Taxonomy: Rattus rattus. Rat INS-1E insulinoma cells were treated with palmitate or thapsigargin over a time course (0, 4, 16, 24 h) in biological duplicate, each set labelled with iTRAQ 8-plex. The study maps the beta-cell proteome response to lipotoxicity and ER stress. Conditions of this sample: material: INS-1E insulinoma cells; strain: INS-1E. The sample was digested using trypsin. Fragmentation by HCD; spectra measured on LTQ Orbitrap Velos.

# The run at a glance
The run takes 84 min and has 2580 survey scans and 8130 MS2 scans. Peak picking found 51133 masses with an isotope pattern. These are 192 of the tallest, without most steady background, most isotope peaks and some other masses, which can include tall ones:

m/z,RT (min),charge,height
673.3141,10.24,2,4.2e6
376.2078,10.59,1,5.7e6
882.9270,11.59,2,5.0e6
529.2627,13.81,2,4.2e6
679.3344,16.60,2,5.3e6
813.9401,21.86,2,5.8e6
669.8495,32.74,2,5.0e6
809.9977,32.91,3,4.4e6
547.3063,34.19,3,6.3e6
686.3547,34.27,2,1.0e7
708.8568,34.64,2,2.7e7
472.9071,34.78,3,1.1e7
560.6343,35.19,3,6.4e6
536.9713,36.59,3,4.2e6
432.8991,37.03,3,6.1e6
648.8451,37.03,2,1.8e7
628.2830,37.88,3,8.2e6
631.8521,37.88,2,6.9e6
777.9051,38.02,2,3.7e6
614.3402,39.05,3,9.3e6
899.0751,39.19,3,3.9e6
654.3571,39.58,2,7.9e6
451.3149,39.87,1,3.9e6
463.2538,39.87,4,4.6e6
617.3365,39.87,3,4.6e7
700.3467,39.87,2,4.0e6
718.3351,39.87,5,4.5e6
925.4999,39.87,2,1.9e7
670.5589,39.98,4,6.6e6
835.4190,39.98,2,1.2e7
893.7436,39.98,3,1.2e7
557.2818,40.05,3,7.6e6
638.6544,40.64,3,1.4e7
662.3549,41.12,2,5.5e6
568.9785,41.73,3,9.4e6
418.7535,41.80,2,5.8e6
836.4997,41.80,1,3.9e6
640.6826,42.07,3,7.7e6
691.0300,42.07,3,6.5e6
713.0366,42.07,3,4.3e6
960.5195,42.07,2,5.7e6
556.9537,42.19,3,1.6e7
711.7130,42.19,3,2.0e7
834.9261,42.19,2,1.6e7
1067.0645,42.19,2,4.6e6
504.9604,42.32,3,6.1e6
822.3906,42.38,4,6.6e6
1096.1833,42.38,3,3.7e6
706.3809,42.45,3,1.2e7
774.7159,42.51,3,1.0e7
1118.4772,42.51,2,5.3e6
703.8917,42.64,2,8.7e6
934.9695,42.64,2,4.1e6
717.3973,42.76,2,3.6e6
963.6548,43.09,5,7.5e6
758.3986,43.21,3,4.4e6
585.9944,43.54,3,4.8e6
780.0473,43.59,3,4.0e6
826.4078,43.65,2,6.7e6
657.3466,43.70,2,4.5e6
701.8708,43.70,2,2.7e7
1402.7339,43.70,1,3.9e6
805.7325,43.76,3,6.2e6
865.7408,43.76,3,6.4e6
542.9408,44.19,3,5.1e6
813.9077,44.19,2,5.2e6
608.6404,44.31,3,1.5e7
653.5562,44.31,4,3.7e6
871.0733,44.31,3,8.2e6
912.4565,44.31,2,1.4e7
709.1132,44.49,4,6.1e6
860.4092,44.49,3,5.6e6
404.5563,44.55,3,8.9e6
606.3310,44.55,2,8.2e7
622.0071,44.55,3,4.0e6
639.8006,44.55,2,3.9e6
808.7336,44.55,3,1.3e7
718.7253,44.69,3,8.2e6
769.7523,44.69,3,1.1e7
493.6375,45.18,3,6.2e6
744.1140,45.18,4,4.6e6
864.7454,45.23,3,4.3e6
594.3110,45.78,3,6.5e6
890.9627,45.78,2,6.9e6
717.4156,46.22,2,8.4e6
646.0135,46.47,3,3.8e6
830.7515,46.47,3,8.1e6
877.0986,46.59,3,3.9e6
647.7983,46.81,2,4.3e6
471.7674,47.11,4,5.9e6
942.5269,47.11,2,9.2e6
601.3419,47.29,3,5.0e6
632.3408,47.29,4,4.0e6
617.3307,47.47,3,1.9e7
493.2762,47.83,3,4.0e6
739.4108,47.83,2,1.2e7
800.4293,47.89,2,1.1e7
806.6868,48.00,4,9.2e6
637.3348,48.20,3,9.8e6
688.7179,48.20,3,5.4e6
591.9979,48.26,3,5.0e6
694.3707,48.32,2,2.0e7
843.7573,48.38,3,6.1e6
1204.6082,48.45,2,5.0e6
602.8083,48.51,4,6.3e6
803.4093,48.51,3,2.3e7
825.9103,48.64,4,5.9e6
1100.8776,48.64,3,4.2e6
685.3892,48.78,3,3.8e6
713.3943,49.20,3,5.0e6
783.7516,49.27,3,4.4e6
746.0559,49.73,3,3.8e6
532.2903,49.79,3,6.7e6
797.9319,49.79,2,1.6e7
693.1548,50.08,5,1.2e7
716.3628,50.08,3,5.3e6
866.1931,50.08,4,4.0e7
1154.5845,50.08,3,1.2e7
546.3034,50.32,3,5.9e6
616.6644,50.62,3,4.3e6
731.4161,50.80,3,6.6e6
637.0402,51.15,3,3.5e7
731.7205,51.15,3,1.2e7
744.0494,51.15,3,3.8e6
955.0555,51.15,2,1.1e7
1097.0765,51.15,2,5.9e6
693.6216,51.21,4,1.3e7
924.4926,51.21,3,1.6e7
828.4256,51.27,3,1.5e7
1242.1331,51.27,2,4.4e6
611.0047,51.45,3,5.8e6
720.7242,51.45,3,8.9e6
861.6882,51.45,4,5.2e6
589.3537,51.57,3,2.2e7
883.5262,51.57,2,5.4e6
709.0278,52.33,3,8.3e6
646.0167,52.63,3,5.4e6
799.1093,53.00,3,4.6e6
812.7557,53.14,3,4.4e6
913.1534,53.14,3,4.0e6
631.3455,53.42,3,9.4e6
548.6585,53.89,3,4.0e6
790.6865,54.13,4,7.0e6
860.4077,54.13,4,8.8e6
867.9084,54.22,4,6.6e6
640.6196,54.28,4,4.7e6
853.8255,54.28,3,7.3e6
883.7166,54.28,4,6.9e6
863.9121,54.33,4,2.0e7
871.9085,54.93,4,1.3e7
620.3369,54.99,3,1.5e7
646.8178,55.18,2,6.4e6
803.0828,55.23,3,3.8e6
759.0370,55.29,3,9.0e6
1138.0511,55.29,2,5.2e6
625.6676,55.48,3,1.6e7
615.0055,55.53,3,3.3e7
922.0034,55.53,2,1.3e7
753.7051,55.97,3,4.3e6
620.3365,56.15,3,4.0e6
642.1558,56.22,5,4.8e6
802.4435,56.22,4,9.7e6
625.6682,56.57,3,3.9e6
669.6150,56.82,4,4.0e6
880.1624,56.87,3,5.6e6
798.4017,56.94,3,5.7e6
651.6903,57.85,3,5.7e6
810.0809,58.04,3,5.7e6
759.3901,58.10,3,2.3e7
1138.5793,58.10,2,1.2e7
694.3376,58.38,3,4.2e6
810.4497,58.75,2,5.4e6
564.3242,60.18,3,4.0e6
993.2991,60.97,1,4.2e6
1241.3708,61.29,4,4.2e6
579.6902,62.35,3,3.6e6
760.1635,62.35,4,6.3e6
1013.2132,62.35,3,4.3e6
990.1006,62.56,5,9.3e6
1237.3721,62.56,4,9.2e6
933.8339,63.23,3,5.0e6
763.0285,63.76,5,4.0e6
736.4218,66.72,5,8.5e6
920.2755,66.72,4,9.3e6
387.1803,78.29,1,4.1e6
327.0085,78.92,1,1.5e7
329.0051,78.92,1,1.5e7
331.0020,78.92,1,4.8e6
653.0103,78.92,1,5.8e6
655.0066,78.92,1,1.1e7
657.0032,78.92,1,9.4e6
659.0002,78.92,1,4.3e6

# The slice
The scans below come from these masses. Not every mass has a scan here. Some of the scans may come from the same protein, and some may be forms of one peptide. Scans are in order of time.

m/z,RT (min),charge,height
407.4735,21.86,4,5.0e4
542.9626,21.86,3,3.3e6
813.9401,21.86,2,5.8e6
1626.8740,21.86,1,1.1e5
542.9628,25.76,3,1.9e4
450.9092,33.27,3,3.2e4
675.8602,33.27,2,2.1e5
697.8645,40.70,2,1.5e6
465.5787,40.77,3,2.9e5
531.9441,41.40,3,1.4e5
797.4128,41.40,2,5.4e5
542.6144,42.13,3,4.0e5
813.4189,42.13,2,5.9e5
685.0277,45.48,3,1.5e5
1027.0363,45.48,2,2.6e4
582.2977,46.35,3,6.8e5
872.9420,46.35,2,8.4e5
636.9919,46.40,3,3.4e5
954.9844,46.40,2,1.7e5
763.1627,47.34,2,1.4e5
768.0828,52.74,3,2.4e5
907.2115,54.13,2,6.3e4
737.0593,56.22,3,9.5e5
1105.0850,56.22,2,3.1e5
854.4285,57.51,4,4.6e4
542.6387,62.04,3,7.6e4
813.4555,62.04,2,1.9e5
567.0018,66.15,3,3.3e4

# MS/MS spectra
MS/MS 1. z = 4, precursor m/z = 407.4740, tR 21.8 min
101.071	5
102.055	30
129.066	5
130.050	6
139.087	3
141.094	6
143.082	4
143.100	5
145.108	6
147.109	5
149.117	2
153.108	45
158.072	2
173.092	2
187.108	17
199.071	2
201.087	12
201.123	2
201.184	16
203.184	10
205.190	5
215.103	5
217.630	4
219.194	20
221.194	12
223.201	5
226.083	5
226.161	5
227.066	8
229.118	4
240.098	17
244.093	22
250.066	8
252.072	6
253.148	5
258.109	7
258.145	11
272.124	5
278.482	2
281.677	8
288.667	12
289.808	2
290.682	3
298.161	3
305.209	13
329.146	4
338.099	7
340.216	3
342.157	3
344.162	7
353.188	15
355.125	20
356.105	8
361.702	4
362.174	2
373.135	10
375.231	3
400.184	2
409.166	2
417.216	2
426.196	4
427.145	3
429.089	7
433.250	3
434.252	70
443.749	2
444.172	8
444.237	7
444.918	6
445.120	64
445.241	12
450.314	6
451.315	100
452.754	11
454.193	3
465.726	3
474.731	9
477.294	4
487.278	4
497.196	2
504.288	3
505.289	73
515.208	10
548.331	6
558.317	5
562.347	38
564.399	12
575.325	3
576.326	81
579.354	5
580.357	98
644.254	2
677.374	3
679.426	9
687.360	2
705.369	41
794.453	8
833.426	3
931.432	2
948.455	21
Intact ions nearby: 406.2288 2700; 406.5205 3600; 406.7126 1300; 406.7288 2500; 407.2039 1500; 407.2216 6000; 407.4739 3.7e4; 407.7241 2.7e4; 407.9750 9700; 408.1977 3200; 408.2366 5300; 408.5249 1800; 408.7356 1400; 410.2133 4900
Best candidate: (itraq8)-EAAEQDVEK(itraq8)
Certainty: 99%
Protein: Large ribosomal subunit protein eL13 (Rpl13, P41123, Rattus norvegicus)
What each peak is:
mz,ion
451.315,y1
226.161,y1^2+
580.357,y2
290.682,y2^2+
679.426,y3
340.216,y3^2+
794.453,y4
434.252,b1
505.289,b2
576.326,b3
705.369,b4
833.426,b5
948.455,b6
562.347,y2-H2O
281.677,y2-H2O^2+
452.754,y5-H2O^2+
487.278,b2-H2O
558.317,b3-H2O
687.360,b4-H2O
931.432,b6-NH3
477.294,a2
548.331,a3
677.374,a4
143.082,int AA
173.092,int AE-CO
187.108,int DV-CO
201.087,int AE
201.123,int VE-CO
215.103,int DV
229.118,int VE
240.098,int EQ-H2O
244.093,int QD
258.109,int EQ
272.124,int AAE
329.146,int AEQ
355.125,int EQD-H2O
373.135,int EQD
400.184,int AAEQ
444.172,int AEQD
101.071,Q immonium
102.055,E immonium
305.209,tag ion

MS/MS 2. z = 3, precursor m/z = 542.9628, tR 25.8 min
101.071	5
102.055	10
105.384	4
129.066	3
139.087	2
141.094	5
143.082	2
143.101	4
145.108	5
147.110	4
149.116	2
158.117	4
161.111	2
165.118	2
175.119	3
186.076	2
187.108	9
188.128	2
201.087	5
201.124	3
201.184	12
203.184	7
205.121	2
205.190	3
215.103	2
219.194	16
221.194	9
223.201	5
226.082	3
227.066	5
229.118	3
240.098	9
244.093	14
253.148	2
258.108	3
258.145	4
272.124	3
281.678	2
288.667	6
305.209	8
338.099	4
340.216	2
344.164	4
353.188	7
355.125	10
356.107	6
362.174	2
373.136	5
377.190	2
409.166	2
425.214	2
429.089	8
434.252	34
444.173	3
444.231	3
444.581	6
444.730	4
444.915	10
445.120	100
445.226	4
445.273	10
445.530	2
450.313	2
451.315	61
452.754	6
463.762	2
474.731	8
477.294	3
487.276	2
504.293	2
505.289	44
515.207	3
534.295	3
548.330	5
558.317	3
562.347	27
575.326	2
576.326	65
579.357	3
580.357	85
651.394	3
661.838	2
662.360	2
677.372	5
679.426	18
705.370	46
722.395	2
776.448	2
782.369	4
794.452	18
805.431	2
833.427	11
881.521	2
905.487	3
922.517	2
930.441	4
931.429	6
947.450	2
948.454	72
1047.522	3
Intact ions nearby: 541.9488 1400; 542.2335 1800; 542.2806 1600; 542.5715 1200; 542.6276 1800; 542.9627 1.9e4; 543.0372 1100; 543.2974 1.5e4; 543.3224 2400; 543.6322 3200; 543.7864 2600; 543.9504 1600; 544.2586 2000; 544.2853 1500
The same neutral mass as scan 1, in a different charge state, but 4 min later. The peaks in common include scan 1's b4, b5, b6, y1, y2, y3, y3^2+ and y4.
Best candidate: (itraq8)-EAAEQDVEK(itraq8)
Certainty: 99%
Protein: Large ribosomal subunit protein eL13 (Rpl13, P41123, Rattus norvegicus)
What each peak is:
mz,ion
451.315,y1
580.357,y2
679.426,y3
340.216,y3^2+
794.452,y4
922.517,y5
434.252,b1
505.289,b2
576.326,b3
705.370,b4
833.427,b5
948.454,b6
1047.522,b7
562.347,y2-H2O
281.678,y2-H2O^2+
776.448,y4-H2O
905.487,y5-NH3
452.754,y5-H2O^2+
487.276,b2-H2O
558.317,b3-H2O
930.441,b6-H2O
931.429,b6-NH3
477.294,a2
548.330,a3
677.372,a4
805.431,a5
143.082,int AA
187.108,int DV-CO
201.087,int AE
201.124,int VE-CO
215.103,int DV
229.118,int VE
240.098,int EQ-H2O
244.093,int QD
258.108,int EQ
272.124,int AAE
355.125,int EQD-H2O
373.136,int EQD
444.173,int AEQD
101.071,Q immonium
102.055,E immonium
305.209,tag ion

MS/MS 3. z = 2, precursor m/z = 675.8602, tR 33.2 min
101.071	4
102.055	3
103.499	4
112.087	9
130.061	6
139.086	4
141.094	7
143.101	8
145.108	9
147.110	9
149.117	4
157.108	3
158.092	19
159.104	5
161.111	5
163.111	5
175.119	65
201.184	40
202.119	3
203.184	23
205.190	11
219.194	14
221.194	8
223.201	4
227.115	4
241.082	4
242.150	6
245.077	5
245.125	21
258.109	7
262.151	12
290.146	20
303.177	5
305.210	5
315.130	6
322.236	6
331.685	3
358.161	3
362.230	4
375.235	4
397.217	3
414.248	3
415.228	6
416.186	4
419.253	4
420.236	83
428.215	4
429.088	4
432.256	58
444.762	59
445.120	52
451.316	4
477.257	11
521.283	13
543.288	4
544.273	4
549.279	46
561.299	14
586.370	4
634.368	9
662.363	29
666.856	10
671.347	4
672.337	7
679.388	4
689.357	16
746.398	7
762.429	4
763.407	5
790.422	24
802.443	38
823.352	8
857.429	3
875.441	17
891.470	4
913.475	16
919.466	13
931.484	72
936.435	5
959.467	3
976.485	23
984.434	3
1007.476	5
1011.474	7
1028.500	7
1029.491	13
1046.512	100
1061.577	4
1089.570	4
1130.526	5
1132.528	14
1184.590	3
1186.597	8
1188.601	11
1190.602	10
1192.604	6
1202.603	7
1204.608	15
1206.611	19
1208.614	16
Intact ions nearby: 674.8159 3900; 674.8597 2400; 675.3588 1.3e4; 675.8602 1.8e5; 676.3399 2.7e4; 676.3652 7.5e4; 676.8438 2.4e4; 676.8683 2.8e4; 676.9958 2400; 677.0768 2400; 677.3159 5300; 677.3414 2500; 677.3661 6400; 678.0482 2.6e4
Best candidate: (itraq8)-DELQEGLSR
Certainty: 99%
Protein: Rab GTPase-binding effector protein 2 (Rabep2, Q62835, Rattus norvegicus)
What each peak is:
mz,ion
175.119,y1
262.151,y2
375.235,y3
432.256,y4
561.299,y5
689.357,y6
802.443,y7
931.484,y8
420.236,b1
549.279,b2
662.363,b3
790.422,b4
919.466,b5
976.485,b6
1089.570,b7
157.108,y1-H2O
158.092,y1-NH3
245.125,y2-NH3
414.248,y4-H2O
415.228,y4-NH3
543.288,y5-H2O
544.273,y5-NH3
671.347,y6-H2O
672.337,y6-NH3
913.475,y8-H2O
959.467,b6-NH3
521.283,a2
634.368,a3
762.429,a4
891.470,a5
1061.577,a7
666.856,prec-H2O^2+
242.150,int LQ
258.109,int QE
315.130,int QEG
428.215,int LQEG
101.071,Q immonium
102.055,E immonium
112.087,R-NH3 immonium
305.210,tag ion

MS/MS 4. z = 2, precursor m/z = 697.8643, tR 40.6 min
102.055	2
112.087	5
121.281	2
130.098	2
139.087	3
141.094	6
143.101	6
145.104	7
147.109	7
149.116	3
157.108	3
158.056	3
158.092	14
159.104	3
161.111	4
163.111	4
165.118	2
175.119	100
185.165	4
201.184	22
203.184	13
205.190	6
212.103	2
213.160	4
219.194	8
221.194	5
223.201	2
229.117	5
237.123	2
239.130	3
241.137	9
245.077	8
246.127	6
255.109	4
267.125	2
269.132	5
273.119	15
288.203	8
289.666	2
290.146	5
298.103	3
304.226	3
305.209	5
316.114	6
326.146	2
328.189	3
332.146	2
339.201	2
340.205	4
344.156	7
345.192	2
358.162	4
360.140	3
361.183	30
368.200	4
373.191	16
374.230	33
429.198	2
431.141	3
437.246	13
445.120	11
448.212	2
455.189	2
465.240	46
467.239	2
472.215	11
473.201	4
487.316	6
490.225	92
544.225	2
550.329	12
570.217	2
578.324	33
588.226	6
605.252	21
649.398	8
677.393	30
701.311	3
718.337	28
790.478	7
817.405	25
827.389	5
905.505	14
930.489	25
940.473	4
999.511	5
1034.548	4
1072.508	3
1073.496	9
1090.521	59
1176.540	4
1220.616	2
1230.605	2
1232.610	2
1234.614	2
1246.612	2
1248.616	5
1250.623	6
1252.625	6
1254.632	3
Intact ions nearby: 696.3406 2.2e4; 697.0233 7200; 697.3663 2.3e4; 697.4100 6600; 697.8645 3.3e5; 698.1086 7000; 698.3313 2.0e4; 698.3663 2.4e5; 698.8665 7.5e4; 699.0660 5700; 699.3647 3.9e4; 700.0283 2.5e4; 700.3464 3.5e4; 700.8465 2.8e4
Best candidate: (itraq8)-C(cam)LVIDEADR
Certainty: 99%
Protein: ATP-dependent RNA helicase (Ddx24, A0A8I6AFW4, Rattus norvegicus)
What each peak is:
mz,ion
175.119,y1
290.146,y2
361.183,y3
490.225,y4
605.252,y5
718.337,y6
817.405,y7
930.489,y8
465.240,b1
578.324,b2
677.393,b3
790.478,b4
905.505,b5
1034.548,b6
1220.616,b8
157.108,y1-H2O
158.092,y1-NH3
273.119,y2-NH3
344.156,y3-NH3
472.215,y4-H2O
473.201,y4-NH3
588.226,y5-NH3
701.311,y6-NH3
437.246,a1
550.329,a2
649.398,a3
185.165,int LV-CO
213.160,int LV
229.117,int ID
245.077,int DE
298.103,int DEA-H2O
316.114,int DEA
328.189,int VID
358.162,int IDE
429.198,int IDEA
431.141,int DEAD
102.055,E immonium
112.087,R-NH3 immonium
305.209,tag ion

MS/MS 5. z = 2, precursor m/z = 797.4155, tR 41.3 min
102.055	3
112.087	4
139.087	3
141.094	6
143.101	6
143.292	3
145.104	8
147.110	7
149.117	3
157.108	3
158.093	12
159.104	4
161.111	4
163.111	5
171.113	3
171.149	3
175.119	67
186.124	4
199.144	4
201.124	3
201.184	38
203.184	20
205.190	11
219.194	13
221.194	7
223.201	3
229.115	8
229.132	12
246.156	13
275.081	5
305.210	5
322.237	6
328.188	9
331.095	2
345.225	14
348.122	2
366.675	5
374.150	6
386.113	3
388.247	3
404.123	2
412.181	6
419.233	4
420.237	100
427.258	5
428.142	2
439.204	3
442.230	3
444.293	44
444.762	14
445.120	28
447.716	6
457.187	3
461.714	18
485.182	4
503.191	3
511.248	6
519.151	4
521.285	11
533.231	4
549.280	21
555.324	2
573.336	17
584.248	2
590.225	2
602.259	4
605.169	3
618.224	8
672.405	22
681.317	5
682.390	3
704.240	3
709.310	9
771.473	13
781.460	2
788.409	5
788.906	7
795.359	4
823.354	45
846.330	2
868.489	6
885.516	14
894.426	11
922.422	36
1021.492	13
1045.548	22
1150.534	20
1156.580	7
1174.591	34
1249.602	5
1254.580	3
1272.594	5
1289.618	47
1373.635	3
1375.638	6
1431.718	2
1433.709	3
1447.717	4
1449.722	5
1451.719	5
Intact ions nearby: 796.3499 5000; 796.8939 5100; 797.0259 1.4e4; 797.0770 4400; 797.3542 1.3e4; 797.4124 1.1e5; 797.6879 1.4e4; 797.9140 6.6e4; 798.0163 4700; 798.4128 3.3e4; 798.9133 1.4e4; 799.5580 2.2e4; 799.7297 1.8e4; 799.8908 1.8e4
Best candidate: (itraq8)-DEC(cam)NVVEVVAR
Certainty: 99%
Protein: Nucleoplasmin-3 (Npm3, D3ZYK9, Rattus norvegicus)
What each peak is:
mz,ion
175.119,y1
246.156,y2
345.225,y3
444.293,y4
573.336,y5
672.405,y6
771.473,y7
885.516,y8
1045.548,y9
1174.591,y10
420.237,b1
549.280,b2
709.310,b3
823.354,b4
922.422,b5
1021.492,b6
1150.534,b7
1249.602,b8
157.108,y1-H2O
158.093,y1-NH3
229.132,y2-NH3
555.324,y5-H2O
868.489,y8-NH3
1156.580,y10-H2O
521.285,a2
681.317,a3
795.359,a4
894.426,a5
788.409,prec-H2O^2+
788.906,prec-NH3^2+
171.113,int VA
171.149,int VV-CO
199.144,int VV
201.124,int VE-CO
229.115,int VE
275.081,int C(cam)N
328.188,int VVE
374.150,int C(cam)NV
386.113,int EC(cam)N-H2O
404.123,int EC(cam)N
427.258,int VVEV
442.230,int NVVE
503.191,int EC(cam)NV
102.055,E immonium
112.087,R-NH3 immonium
305.210,tag ion

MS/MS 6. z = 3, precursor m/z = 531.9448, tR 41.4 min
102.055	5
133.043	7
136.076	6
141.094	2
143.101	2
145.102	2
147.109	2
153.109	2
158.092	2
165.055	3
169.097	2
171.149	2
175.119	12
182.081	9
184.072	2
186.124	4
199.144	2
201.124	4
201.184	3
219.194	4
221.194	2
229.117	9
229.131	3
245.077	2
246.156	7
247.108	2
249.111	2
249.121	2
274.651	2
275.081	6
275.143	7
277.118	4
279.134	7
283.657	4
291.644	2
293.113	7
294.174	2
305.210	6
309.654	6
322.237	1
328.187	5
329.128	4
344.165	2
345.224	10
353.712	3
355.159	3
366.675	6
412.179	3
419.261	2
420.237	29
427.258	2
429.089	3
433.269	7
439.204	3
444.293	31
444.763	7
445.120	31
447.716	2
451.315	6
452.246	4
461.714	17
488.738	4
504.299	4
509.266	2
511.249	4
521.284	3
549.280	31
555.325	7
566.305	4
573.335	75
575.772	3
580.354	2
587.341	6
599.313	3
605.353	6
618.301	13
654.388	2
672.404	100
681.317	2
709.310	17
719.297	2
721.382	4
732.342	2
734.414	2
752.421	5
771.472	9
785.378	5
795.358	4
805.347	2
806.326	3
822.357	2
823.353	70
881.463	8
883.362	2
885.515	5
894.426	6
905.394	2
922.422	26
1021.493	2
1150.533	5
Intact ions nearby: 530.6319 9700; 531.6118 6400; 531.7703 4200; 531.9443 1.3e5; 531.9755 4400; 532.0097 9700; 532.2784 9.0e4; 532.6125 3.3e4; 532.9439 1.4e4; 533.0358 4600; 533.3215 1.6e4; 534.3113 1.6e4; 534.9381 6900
Same neutral mass as scan 5, at another charge and at about the same time. Recurring here: that scan's y1, y2, y3, y4, y5, y6, y7 and y8.
Best candidate: (itraq8)-DEC(cam)NVVEVVAR
Certainty: 99%
Protein: Nucleoplasmin-3 (Npm3, D3ZYK9, Rattus norvegicus)
What each peak is:
mz,ion
175.119,y1
246.156,y2
345.224,y3
444.293,y4
573.335,y5
672.404,y6
771.472,y7
885.515,y8
420.237,b1
549.280,b2
709.310,b3
823.353,b4
922.422,b5
1021.493,b6
1150.533,b7
158.092,y1-NH3
229.131,y2-NH3
555.325,y5-H2O
654.388,y6-H2O
805.347,b4-H2O
806.326,b4-NH3
905.394,b5-NH3
521.284,a2
681.317,a3
795.358,a4
894.426,a5
171.149,int VV-CO
199.144,int VV
201.124,int VE-CO
229.117,int VE
275.081,int C(cam)N
328.187,int VVE
427.258,int VVEV
102.055,E immonium
133.043,C(cam) immonium
305.210,tag ion

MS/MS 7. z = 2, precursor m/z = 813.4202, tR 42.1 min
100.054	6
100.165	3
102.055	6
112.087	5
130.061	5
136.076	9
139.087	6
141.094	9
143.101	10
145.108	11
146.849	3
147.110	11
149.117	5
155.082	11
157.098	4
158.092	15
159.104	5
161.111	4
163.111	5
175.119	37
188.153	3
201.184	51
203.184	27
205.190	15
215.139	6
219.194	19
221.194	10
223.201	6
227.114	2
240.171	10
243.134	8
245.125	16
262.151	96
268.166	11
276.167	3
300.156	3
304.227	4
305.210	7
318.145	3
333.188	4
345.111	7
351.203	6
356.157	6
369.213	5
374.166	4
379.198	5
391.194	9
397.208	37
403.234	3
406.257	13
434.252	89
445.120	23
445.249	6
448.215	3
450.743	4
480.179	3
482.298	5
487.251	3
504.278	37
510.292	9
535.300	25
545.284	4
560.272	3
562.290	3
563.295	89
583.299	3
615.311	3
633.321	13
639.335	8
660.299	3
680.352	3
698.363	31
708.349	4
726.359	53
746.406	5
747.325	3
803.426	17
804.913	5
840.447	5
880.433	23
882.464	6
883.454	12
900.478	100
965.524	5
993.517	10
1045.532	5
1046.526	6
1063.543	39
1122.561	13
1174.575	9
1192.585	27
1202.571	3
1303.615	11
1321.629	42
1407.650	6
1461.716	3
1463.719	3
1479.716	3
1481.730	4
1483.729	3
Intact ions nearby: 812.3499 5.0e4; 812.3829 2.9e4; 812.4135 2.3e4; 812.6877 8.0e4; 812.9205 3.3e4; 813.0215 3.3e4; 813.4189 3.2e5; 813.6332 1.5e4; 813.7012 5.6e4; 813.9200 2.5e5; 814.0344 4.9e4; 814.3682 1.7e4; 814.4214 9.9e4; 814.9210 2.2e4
Best candidate: (itraq8)-EEYPGIEIESR
Certainty: 99%
Protein: Migration and invasion enhancer 1 (Mien1, D3ZSU7, Rattus norvegicus)
What each peak is:
mz,ion
175.119,y1
262.151,y2
391.194,y3
504.278,y4
633.321,y5
746.406,y6
803.426,y7
900.478,y8
450.743,y8^2+
1063.543,y9
1192.585,y10
434.252,b1
563.295,b2
726.359,b3
880.433,b5
993.517,b6
1122.561,b7
158.092,y1-NH3
245.125,y2-NH3
374.166,y3-NH3
487.251,y4-NH3
615.311,y5-H2O
882.464,y8-H2O
883.454,y8-NH3
1045.532,y9-H2O
1174.575,y10-H2O
545.284,b2-H2O
708.349,b3-H2O
406.257,a1
535.300,a2
698.363,a3
965.524,a6
804.913,prec-NH3^2+
155.082,int PG
215.139,int IE-CO
243.134,int IE
268.166,int PGI
300.156,int GIE
318.145,int YPG
397.208,int PGIE
510.292,int PGIEI
639.335,int PGIEIE
102.055,E immonium
112.087,R-NH3 immonium
136.076,Y immonium
305.210,tag ion
1046.526,y9-H2O 13C

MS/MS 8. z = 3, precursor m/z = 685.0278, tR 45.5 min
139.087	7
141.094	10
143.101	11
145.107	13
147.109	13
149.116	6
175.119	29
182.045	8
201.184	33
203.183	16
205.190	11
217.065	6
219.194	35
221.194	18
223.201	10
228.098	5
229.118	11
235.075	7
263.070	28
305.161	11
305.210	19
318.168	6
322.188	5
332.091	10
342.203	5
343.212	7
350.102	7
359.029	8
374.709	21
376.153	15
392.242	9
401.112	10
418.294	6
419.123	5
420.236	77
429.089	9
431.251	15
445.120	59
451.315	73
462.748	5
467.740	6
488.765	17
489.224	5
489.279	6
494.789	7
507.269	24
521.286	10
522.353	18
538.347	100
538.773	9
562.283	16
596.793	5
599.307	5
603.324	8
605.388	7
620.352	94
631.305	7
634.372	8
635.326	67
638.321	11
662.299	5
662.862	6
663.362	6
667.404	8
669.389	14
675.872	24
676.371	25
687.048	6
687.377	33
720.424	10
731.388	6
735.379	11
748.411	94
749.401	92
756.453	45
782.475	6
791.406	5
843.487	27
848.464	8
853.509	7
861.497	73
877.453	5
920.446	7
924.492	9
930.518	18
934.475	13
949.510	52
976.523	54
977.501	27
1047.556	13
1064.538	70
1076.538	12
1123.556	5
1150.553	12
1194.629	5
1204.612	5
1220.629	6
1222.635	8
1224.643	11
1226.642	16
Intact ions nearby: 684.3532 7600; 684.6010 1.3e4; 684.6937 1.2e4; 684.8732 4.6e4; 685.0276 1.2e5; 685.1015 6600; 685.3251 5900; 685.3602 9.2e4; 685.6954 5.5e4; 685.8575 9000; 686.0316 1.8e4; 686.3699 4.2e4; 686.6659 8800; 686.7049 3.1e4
Best candidate: (itraq8)-SDQLLDM(ox)SSAFSK(itraq8)
Certainty: 99%
Protein: Vesicle-associated membrane protein 5 (Vamp5, Q9Z2J5, Rattus norvegicus)
What each peak is:
mz,ion
451.315,y1
538.347,y2
343.212,y3^2+
756.453,y4
843.487,y5
930.518,y6
596.793,y8^2+
392.242,b1
507.269,b2
635.326,b3
748.411,b4
861.497,b5
976.523,b6
1123.556,b7
667.404,y3-H2O
731.388,b4-NH3
720.424,a4
332.091,int DM(ox)S-H2O
342.203,int LLD
350.102,int DM(ox)S
376.153,int LDM(ox)
305.210,tag ion
Probable co-eluting peptide: (itraq8)-DTIDQGLFR (2+), giving y1 175.119, y2 322.188, b2 521.286, y5 620.352, b3 634.372, y6 735.379, b4 749.401, y7 848.464, b5 877.453, b6 934.475, y8 949.510, b7 1047.556, b8 1194.629

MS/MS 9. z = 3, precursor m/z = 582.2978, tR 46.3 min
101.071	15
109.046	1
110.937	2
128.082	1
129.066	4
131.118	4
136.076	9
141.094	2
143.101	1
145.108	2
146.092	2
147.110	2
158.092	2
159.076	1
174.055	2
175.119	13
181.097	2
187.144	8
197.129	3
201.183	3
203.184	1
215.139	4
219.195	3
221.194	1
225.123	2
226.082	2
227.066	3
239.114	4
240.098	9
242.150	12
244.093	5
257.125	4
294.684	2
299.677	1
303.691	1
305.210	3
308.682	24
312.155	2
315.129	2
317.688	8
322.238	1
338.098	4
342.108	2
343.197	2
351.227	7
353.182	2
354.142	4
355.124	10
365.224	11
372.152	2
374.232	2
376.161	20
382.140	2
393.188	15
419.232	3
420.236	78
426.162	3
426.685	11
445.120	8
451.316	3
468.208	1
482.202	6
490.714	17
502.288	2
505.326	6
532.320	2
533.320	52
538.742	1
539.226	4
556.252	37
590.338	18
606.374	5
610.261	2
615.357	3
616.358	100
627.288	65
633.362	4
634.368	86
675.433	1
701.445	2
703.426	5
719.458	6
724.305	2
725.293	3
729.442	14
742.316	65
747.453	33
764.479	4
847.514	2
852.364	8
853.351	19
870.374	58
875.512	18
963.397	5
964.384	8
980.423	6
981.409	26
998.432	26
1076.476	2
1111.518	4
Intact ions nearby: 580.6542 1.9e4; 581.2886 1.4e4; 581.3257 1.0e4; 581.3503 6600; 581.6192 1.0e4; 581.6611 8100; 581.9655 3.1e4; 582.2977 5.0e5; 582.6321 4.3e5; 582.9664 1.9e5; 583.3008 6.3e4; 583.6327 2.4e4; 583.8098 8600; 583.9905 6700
Best candidate: (itraq8)-DITLQQDAYW(diox)R
Certainty: 90%
Protein: Microtubule-associated protein 1A (Map1a, P34926, Rattus norvegicus)
What each peak is:
mz,ion
175.119,y1
393.188,y2
556.252,y3
627.288,y4
742.316,y5
870.374,y6
998.432,y7
1111.518,y8
420.236,b1
533.320,b2
634.368,b3
747.453,b4
875.512,b5
158.092,y1-NH3
376.161,y2-NH3
539.226,y3-NH3
610.261,y4-NH3
724.305,y5-H2O
725.293,y5-NH3
852.364,y6-H2O
853.351,y6-NH3
426.685,y6-H2O^2+
980.423,y7-H2O
981.409,y7-NH3
490.714,y7-H2O^2+
616.358,b3-H2O
729.442,b4-H2O
505.326,a2
606.374,a3
719.458,a4
847.514,a5
187.144,int IT-CO
197.129,int IT-H2O
215.139,int IT
242.150,int LQ
244.093,int QD
257.125,int QQ
315.129,int QDA
343.197,int TLQ
354.142,int YW(diox)-CO
372.152,int QQD
382.140,int YW(diox)
101.071,Q immonium
136.076,Y immonium
305.210,tag ion

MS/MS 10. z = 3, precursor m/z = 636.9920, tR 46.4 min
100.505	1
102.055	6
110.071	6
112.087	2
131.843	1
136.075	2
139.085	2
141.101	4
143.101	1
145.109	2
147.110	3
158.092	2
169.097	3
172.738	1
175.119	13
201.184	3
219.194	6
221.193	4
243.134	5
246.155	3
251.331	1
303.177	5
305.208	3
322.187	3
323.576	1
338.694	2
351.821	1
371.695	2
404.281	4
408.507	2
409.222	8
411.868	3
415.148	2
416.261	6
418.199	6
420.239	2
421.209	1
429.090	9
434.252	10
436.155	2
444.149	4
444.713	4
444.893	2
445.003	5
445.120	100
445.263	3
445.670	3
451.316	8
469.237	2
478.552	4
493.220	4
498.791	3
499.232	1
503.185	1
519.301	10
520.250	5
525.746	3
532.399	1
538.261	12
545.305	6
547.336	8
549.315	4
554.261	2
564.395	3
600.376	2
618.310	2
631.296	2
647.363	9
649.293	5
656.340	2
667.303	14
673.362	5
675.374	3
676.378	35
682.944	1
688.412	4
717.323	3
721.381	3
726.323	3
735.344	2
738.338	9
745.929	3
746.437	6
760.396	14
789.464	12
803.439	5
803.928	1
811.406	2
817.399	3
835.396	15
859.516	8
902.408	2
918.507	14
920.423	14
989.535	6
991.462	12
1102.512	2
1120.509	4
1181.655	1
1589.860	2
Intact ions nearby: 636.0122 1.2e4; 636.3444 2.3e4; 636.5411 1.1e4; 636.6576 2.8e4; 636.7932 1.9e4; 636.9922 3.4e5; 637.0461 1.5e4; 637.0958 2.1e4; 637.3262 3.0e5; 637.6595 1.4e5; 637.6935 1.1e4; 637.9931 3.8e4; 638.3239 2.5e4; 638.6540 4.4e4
Best candidate: (itraq8)-ELELEAC(cam)SQELQR
Certainty: 99%
Protein: Leucine zipper putative tumor suppressor 2 (Lzts2, Q3LUD4, Rattus norvegicus)
What each peak is:
mz,ion
175.119,y1
303.177,y2
416.261,y3
545.305,y4
673.362,y5
760.396,y6
920.423,y7
991.462,y8
1120.509,y9
411.868,y10^3+
434.252,b1
547.336,b2
676.378,b3
789.464,b4
918.507,b5
989.535,b6
158.092,y1-NH3
656.340,y5-NH3
371.695,y6-H2O^2+
902.408,y7-H2O
102.055,E immonium
112.087,R-NH3 immonium
305.208,tag ion

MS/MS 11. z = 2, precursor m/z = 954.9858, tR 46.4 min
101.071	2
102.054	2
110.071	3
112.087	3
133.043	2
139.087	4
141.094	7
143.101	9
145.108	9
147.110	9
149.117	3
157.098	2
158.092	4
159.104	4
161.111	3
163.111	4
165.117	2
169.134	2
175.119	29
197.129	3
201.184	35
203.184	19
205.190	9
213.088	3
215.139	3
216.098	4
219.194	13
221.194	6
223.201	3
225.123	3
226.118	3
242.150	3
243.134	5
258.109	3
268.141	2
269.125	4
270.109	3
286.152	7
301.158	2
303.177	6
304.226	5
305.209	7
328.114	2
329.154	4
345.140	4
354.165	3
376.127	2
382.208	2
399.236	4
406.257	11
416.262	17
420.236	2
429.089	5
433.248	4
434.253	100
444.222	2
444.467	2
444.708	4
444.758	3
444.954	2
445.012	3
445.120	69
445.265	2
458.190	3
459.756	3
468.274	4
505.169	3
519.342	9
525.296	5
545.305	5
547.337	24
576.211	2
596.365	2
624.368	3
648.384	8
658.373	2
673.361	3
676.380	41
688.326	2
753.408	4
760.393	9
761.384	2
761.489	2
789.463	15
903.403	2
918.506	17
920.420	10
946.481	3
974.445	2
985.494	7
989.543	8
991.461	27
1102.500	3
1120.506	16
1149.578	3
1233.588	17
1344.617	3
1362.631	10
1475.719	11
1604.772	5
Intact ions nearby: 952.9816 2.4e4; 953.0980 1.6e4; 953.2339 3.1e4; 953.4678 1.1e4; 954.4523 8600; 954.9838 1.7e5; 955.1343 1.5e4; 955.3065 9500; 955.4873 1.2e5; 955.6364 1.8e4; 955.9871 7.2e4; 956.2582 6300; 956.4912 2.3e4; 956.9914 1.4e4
Same neutral mass as scan 10, at another charge and at about the same time. Recurring here: scan 10's y2, y3, y4, y5, y6, y7, y8 and y9.
Best candidate: (itraq8)-ELELEAC(cam)SQELQR
Certainty: 99%
Protein: Leucine zipper putative tumor suppressor 2 (Lzts2, Q3LUD4, Rattus norvegicus)
What each peak is:
mz,ion
175.119,y1
303.177,y2
416.262,y3
545.305,y4
673.361,y5
760.393,y6
920.420,y7
991.461,y8
1120.506,y9
1233.588,y10
1362.631,y11
1475.719,y12
434.253,b1
547.337,b2
676.380,b3
789.463,b4
918.506,b5
989.543,b6
1149.578,b7
158.092,y1-NH3
286.152,y2-NH3
399.236,y3-NH3
903.403,y7-NH3
974.445,y8-NH3
1102.500,y9-H2O
1344.617,y11-H2O
658.373,b3-H2O
406.257,a1
519.342,a2
648.384,a3
946.481,prec-NH3^2+
215.139,int LE-CO
216.098,int SQ
225.123,int LE-H2O
242.150,int LQ
243.134,int LE
258.109,int QE
345.140,int SQE
376.127,int C(cam)SQ
505.169,int C(cam)SQE
101.071,Q immonium
102.054,E immonium
112.087,R-NH3 immonium
133.043,C(cam) immonium
305.209,tag ion
761.384,y6 13C

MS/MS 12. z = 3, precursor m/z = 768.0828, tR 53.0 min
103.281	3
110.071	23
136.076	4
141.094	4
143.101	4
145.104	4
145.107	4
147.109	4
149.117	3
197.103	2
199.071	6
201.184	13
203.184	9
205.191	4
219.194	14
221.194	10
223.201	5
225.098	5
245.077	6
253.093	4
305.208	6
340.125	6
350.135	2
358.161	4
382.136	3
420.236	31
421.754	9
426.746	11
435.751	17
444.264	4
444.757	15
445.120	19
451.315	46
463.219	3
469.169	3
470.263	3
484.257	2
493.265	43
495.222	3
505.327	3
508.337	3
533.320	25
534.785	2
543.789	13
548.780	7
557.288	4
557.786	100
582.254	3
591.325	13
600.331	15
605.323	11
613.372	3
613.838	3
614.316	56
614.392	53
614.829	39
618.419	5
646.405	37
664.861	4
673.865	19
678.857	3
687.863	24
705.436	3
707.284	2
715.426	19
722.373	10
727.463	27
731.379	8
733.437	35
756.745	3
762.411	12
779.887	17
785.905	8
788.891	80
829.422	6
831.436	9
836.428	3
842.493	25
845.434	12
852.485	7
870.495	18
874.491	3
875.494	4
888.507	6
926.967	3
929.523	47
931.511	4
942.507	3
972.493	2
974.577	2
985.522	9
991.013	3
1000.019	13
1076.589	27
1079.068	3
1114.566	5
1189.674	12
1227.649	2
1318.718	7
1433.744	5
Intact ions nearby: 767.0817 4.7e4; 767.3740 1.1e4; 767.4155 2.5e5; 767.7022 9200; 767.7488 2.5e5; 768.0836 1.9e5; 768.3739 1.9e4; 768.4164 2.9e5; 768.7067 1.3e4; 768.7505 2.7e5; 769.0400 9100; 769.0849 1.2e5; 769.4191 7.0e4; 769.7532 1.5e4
Best candidate: (itraq8)-DLISHDELFSNIYK(itraq8)
Certainty: 90%
Protein: a variant or close relative of Translationally-controlled tumor protein (Tpt1, P63029, Rattus norvegicus)
What each peak is:
mz,ion
451.315,y1
727.463,y3
420.236,b1
533.320,b2
646.405,b3
733.437,b4
870.495,b5
435.751,b5^2+
985.522,b6
493.265,b6^2+
1114.566,b7
557.786,b7^2+
1227.649,b8
687.863,b9^2+
731.379,b10^2+
715.426,b4-H2O
852.485,b5-H2O
426.746,b5-H2O^2+
484.257,b6-H2O^2+
548.780,b7-H2O^2+
605.323,b8-H2O^2+
678.857,b9-H2O^2+
722.373,b10-H2O^2+
779.887,b11-NH3^2+
836.428,b12-NH3^2+
505.327,a2
705.436,a4
842.493,a5
762.411,prec-NH3^3+
197.103,int SH-CO
225.098,int SH
245.077,int DE
253.093,int HD
340.125,int SHD
358.161,int DEL
382.136,int HDE
469.169,int SHDE
495.222,int HDEL
110.071,H immonium
136.076,Y immonium
305.208,tag ion

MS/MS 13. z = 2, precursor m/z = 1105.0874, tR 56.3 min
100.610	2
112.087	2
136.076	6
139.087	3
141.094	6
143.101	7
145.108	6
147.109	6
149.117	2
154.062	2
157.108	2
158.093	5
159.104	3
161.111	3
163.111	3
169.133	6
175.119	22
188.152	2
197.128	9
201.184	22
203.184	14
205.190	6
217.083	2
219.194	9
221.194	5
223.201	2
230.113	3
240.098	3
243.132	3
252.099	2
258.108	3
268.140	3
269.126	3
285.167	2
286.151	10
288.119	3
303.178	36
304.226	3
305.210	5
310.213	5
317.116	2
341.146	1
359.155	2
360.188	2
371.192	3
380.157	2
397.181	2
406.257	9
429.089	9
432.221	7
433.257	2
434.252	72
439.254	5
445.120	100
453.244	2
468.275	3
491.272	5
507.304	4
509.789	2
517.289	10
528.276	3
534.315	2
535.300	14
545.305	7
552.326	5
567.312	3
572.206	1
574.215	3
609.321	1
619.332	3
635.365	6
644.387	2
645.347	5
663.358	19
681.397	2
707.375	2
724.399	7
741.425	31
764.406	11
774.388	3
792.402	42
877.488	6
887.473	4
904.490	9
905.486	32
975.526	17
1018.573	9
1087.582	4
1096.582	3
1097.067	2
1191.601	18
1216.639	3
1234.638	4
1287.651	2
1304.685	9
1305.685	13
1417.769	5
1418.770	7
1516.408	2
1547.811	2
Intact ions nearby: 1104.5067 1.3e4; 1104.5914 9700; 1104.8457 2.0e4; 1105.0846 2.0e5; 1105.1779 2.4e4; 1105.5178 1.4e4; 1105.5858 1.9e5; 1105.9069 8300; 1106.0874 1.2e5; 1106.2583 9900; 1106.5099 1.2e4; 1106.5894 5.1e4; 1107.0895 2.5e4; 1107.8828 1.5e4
Best candidate: (itraq8)-ETQELLSEAYPVLEQR
Certainty: 99%
Protein: Vezatin (Vezt, Q5XI52, Rattus norvegicus)
What each peak is:
mz,ion
175.119,y1
303.178,y2
432.221,y3
545.305,y4
741.425,y6
904.490,y7
975.526,y8
1191.601,y10
1304.685,y11
1417.769,y12
434.252,b1
535.300,b2
663.358,b3
792.402,b4
905.486,b5
1018.573,b6
1234.638,b8
1305.685,b9
157.108,y1-H2O
158.093,y1-NH3
285.167,y2-H2O
286.151,y2-NH3
528.276,y4-NH3
724.399,y6-NH3
517.289,b2-H2O
645.347,b3-H2O
774.388,b4-H2O
887.473,b5-H2O
1216.639,b8-H2O
406.257,a1
507.304,a2
635.365,a3
764.406,a4
877.488,a5
1096.582,prec-NH3^2+
169.133,int PV-CO
197.128,int PV
217.083,int SE
230.113,int TQ
240.098,int QE-H2O
243.132,int EL
258.108,int QE
288.119,int SEA
310.213,int PVL
341.146,int TQE-H2O
359.155,int TQE
360.188,int YPV
371.192,int QEL
439.254,int PVLE
567.312,int PVLEQ
112.087,R-NH3 immonium
136.076,Y immonium
305.210,tag ion
1097.067,prec-NH3^2+ 13C
1418.770,y12 13C

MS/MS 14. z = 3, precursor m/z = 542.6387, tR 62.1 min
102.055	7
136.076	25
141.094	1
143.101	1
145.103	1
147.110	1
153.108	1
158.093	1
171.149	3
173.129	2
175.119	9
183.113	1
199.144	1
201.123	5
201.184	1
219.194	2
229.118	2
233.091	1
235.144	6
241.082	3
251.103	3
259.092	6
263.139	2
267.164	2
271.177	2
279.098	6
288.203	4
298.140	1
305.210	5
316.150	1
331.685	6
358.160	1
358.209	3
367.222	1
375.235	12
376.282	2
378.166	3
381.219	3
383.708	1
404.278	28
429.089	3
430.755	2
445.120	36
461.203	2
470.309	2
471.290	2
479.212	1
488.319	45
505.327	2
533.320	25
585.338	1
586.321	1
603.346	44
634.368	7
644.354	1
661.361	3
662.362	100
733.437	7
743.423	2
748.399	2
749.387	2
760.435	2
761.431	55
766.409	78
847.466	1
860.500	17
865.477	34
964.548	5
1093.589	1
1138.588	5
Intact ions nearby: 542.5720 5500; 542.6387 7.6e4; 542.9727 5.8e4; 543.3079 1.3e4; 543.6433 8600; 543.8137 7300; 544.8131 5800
Best candidate: (itraq8)-VEEVVYDLSIR
Certainty: 99%
Protein: Translin (Tsn, E9PT79, Rattus norvegicus)
What each peak is:
mz,ion
175.119,y1
288.203,y2
375.235,y3
488.319,y4
603.346,y5
766.409,y6
383.708,y6^2+
865.477,y7
964.548,y8
1093.589,y9
404.278,b1
533.320,b2
662.362,b3
761.431,b4
860.500,b5
1138.588,b7
158.093,y1-NH3
271.177,y2-NH3
358.209,y3-NH3
470.309,y4-H2O
471.290,y4-NH3
585.338,y5-H2O
586.321,y5-NH3
748.399,y6-H2O
749.387,y6-NH3
847.466,y7-H2O
644.354,b3-H2O
743.423,b4-H2O
376.282,a1
505.327,a2
634.368,a3
733.437,a4
171.149,int VV-CO
173.129,int LS-CO
183.113,int LS-H2O
199.144,int VV
201.123,int LS
229.118,int EV
235.144,int VY-CO
241.082,int EE-H2O
251.103,int YD-CO
259.092,int EE
263.139,int VY
279.098,int YD
298.140,int DLS-H2O
316.150,int DLS
358.160,int EEV
378.166,int VYD
479.212,int YDLS
102.055,E immonium
136.076,Y immonium
305.210,tag ion

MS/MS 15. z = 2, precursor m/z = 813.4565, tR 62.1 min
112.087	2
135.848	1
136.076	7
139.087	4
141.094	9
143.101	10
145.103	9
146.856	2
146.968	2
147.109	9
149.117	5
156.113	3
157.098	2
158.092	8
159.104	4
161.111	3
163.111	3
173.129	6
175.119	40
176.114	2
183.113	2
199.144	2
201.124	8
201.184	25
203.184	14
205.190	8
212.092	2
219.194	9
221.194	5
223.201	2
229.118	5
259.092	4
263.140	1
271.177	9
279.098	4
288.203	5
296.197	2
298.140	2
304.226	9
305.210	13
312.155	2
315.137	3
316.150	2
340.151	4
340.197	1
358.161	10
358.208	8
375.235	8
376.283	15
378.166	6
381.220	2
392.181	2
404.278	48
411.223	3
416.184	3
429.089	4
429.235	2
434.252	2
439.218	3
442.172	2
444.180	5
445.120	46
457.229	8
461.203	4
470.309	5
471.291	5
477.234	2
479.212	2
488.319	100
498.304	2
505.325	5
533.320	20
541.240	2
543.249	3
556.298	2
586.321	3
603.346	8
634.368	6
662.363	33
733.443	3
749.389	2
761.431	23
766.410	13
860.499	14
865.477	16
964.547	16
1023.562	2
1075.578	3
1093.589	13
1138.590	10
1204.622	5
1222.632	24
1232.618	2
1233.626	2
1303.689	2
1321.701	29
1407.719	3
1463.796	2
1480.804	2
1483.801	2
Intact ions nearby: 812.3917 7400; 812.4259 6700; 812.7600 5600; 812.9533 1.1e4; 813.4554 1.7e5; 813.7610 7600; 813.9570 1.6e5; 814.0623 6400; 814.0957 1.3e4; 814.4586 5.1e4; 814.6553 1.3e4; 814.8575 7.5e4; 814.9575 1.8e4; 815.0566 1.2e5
The same neutral mass as scan 14, at another charge and at about the same time. Shared peaks include that scan's y2, y3, y4, y5, y6, y7, y8 and y9.
Best candidate: (itraq8)-VEEVVYDLSIR
Certainty: 99%
Protein: Translin (Tsn, E9PT79, Rattus norvegicus)
What each peak is:
mz,ion
175.119,y1
288.203,y2
375.235,y3
488.319,y4
603.346,y5
766.410,y6
865.477,y7
964.547,y8
1093.589,y9
1222.632,y10
404.278,b1
533.320,b2
662.363,b3
761.431,b4
860.499,b5
1023.562,b6
1138.590,b7
158.092,y1-NH3
271.177,y2-NH3
358.208,y3-NH3
470.309,y4-H2O
471.291,y4-NH3
586.321,y5-NH3
749.389,y6-NH3
1075.578,y9-H2O
1204.622,y10-H2O
376.283,a1
505.325,a2
634.368,a3
733.443,a4
173.129,int LS-CO
183.113,int LS-H2O
199.144,int VV
201.124,int LS
229.118,int EV
259.092,int EE
263.140,int VY
279.098,int YD
298.140,int DLS-H2O
316.150,int DLS
340.151,int EEV-H2O
358.161,int EEV
378.166,int VYD
392.181,int YDL
429.235,int DLSI
457.229,int EEVV
477.234,int VVYD
479.212,int YDLS
112.087,R-NH3 immonium
136.076,Y immonium
305.210,tag ion

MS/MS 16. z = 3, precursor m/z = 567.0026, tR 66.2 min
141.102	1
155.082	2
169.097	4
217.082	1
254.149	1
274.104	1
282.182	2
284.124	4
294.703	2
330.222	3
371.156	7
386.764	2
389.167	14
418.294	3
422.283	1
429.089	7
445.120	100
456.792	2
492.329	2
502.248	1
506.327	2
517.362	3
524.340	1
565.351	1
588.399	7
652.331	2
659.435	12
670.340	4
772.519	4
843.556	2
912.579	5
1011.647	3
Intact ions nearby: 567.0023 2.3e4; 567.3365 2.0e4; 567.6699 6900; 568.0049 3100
Best candidate: (itraq8)-LVAALASVPALPGES
Certainty: 99%
Protein: Aminoacylase-1A (Acy1a, Q6AYS7, Rattus norvegicus) (or a close relative)
What each peak is:
mz,ion
389.167,y4
502.248,y5
670.340,y7
418.294,b1
517.362,b2
588.399,b3
659.435,b4
772.519,b5
843.556,b6
217.082,y2-H2O
274.104,y3-H2O
371.156,y4-H2O
652.331,y7-H2O
912.579,b7-H2O
1011.647,b8-H2O
282.182,int PAL
284.124,int PGE

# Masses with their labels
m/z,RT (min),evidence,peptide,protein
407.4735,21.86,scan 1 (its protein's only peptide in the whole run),(itraq8)-EAAEQDVEK(itraq8),Rpl13 (rests on one peptide)
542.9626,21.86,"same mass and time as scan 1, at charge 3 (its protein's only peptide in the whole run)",(itraq8)-EAAEQDVEK(itraq8),Rpl13 (rests on one peptide)
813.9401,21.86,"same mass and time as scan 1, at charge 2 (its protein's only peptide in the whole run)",(itraq8)-EAAEQDVEK(itraq8),Rpl13 (rests on one peptide)
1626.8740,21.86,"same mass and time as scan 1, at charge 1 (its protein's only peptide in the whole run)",(itraq8)-EAAEQDVEK(itraq8),Rpl13 (rests on one peptide)
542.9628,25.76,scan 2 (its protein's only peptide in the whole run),(itraq8)-EAAEQDVEK(itraq8),Rpl13 (rests on one peptide)
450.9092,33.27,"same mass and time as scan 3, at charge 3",(itraq8)-DELQEGLSR,Rabep2
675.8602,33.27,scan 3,(itraq8)-DELQEGLSR,Rabep2
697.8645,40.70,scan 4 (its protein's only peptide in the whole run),(itraq8)-C(cam)LVIDEADR,Ddx24 (rests on one peptide)
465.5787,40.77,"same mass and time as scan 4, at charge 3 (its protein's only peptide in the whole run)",(itraq8)-C(cam)LVIDEADR,Ddx24 (rests on one peptide)
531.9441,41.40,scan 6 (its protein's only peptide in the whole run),(itraq8)-DEC(cam)NVVEVVAR,Npm3 (rests on one peptide)
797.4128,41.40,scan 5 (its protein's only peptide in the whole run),(itraq8)-DEC(cam)NVVEVVAR,Npm3 (rests on one peptide)
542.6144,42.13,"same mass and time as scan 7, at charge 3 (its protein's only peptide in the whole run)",(itraq8)-EEYPGIEIESR,Mien1 (rests on one peptide)
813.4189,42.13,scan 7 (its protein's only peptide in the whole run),(itraq8)-EEYPGIEIESR,Mien1 (rests on one peptide)
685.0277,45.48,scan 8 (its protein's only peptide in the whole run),(itraq8)-SDQLLDM(ox)SSAFSK(itraq8),Vamp5 (rests on one peptide)
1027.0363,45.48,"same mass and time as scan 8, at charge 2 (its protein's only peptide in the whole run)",(itraq8)-SDQLLDM(ox)SSAFSK(itraq8),Vamp5 (rests on one peptide)
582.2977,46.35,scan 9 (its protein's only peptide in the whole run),(itraq8)-DITLQQDAYW(diox)R,Map1a (rests on one peptide)
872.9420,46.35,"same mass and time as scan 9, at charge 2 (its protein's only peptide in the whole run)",(itraq8)-DITLQQDAYW(diox)R,Map1a (rests on one peptide)
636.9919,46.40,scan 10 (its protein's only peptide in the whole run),(itraq8)-ELELEAC(cam)SQELQR,Lzts2 (rests on one peptide)
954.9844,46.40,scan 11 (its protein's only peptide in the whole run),(itraq8)-ELELEAC(cam)SQELQR,Lzts2 (rests on one peptide)
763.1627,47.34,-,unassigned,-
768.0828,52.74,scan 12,(itraq8)-DLISHDELFSNIYK(itraq8),a variant or close relative of Tpt1
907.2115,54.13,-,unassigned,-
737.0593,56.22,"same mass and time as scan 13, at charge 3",(itraq8)-ETQELLSEAYPVLEQR,Vezt
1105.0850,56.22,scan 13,(itraq8)-ETQELLSEAYPVLEQR,Vezt
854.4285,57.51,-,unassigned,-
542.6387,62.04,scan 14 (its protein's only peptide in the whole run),(itraq8)-VEEVVYDLSIR,Tsn (rests on one peptide)
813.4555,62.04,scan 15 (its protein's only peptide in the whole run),(itraq8)-VEEVVYDLSIR,Tsn (rests on one peptide)
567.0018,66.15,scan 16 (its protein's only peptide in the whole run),(itraq8)-LVAALASVPALPGES,Acy1a (or a close relative) (rests on one peptide)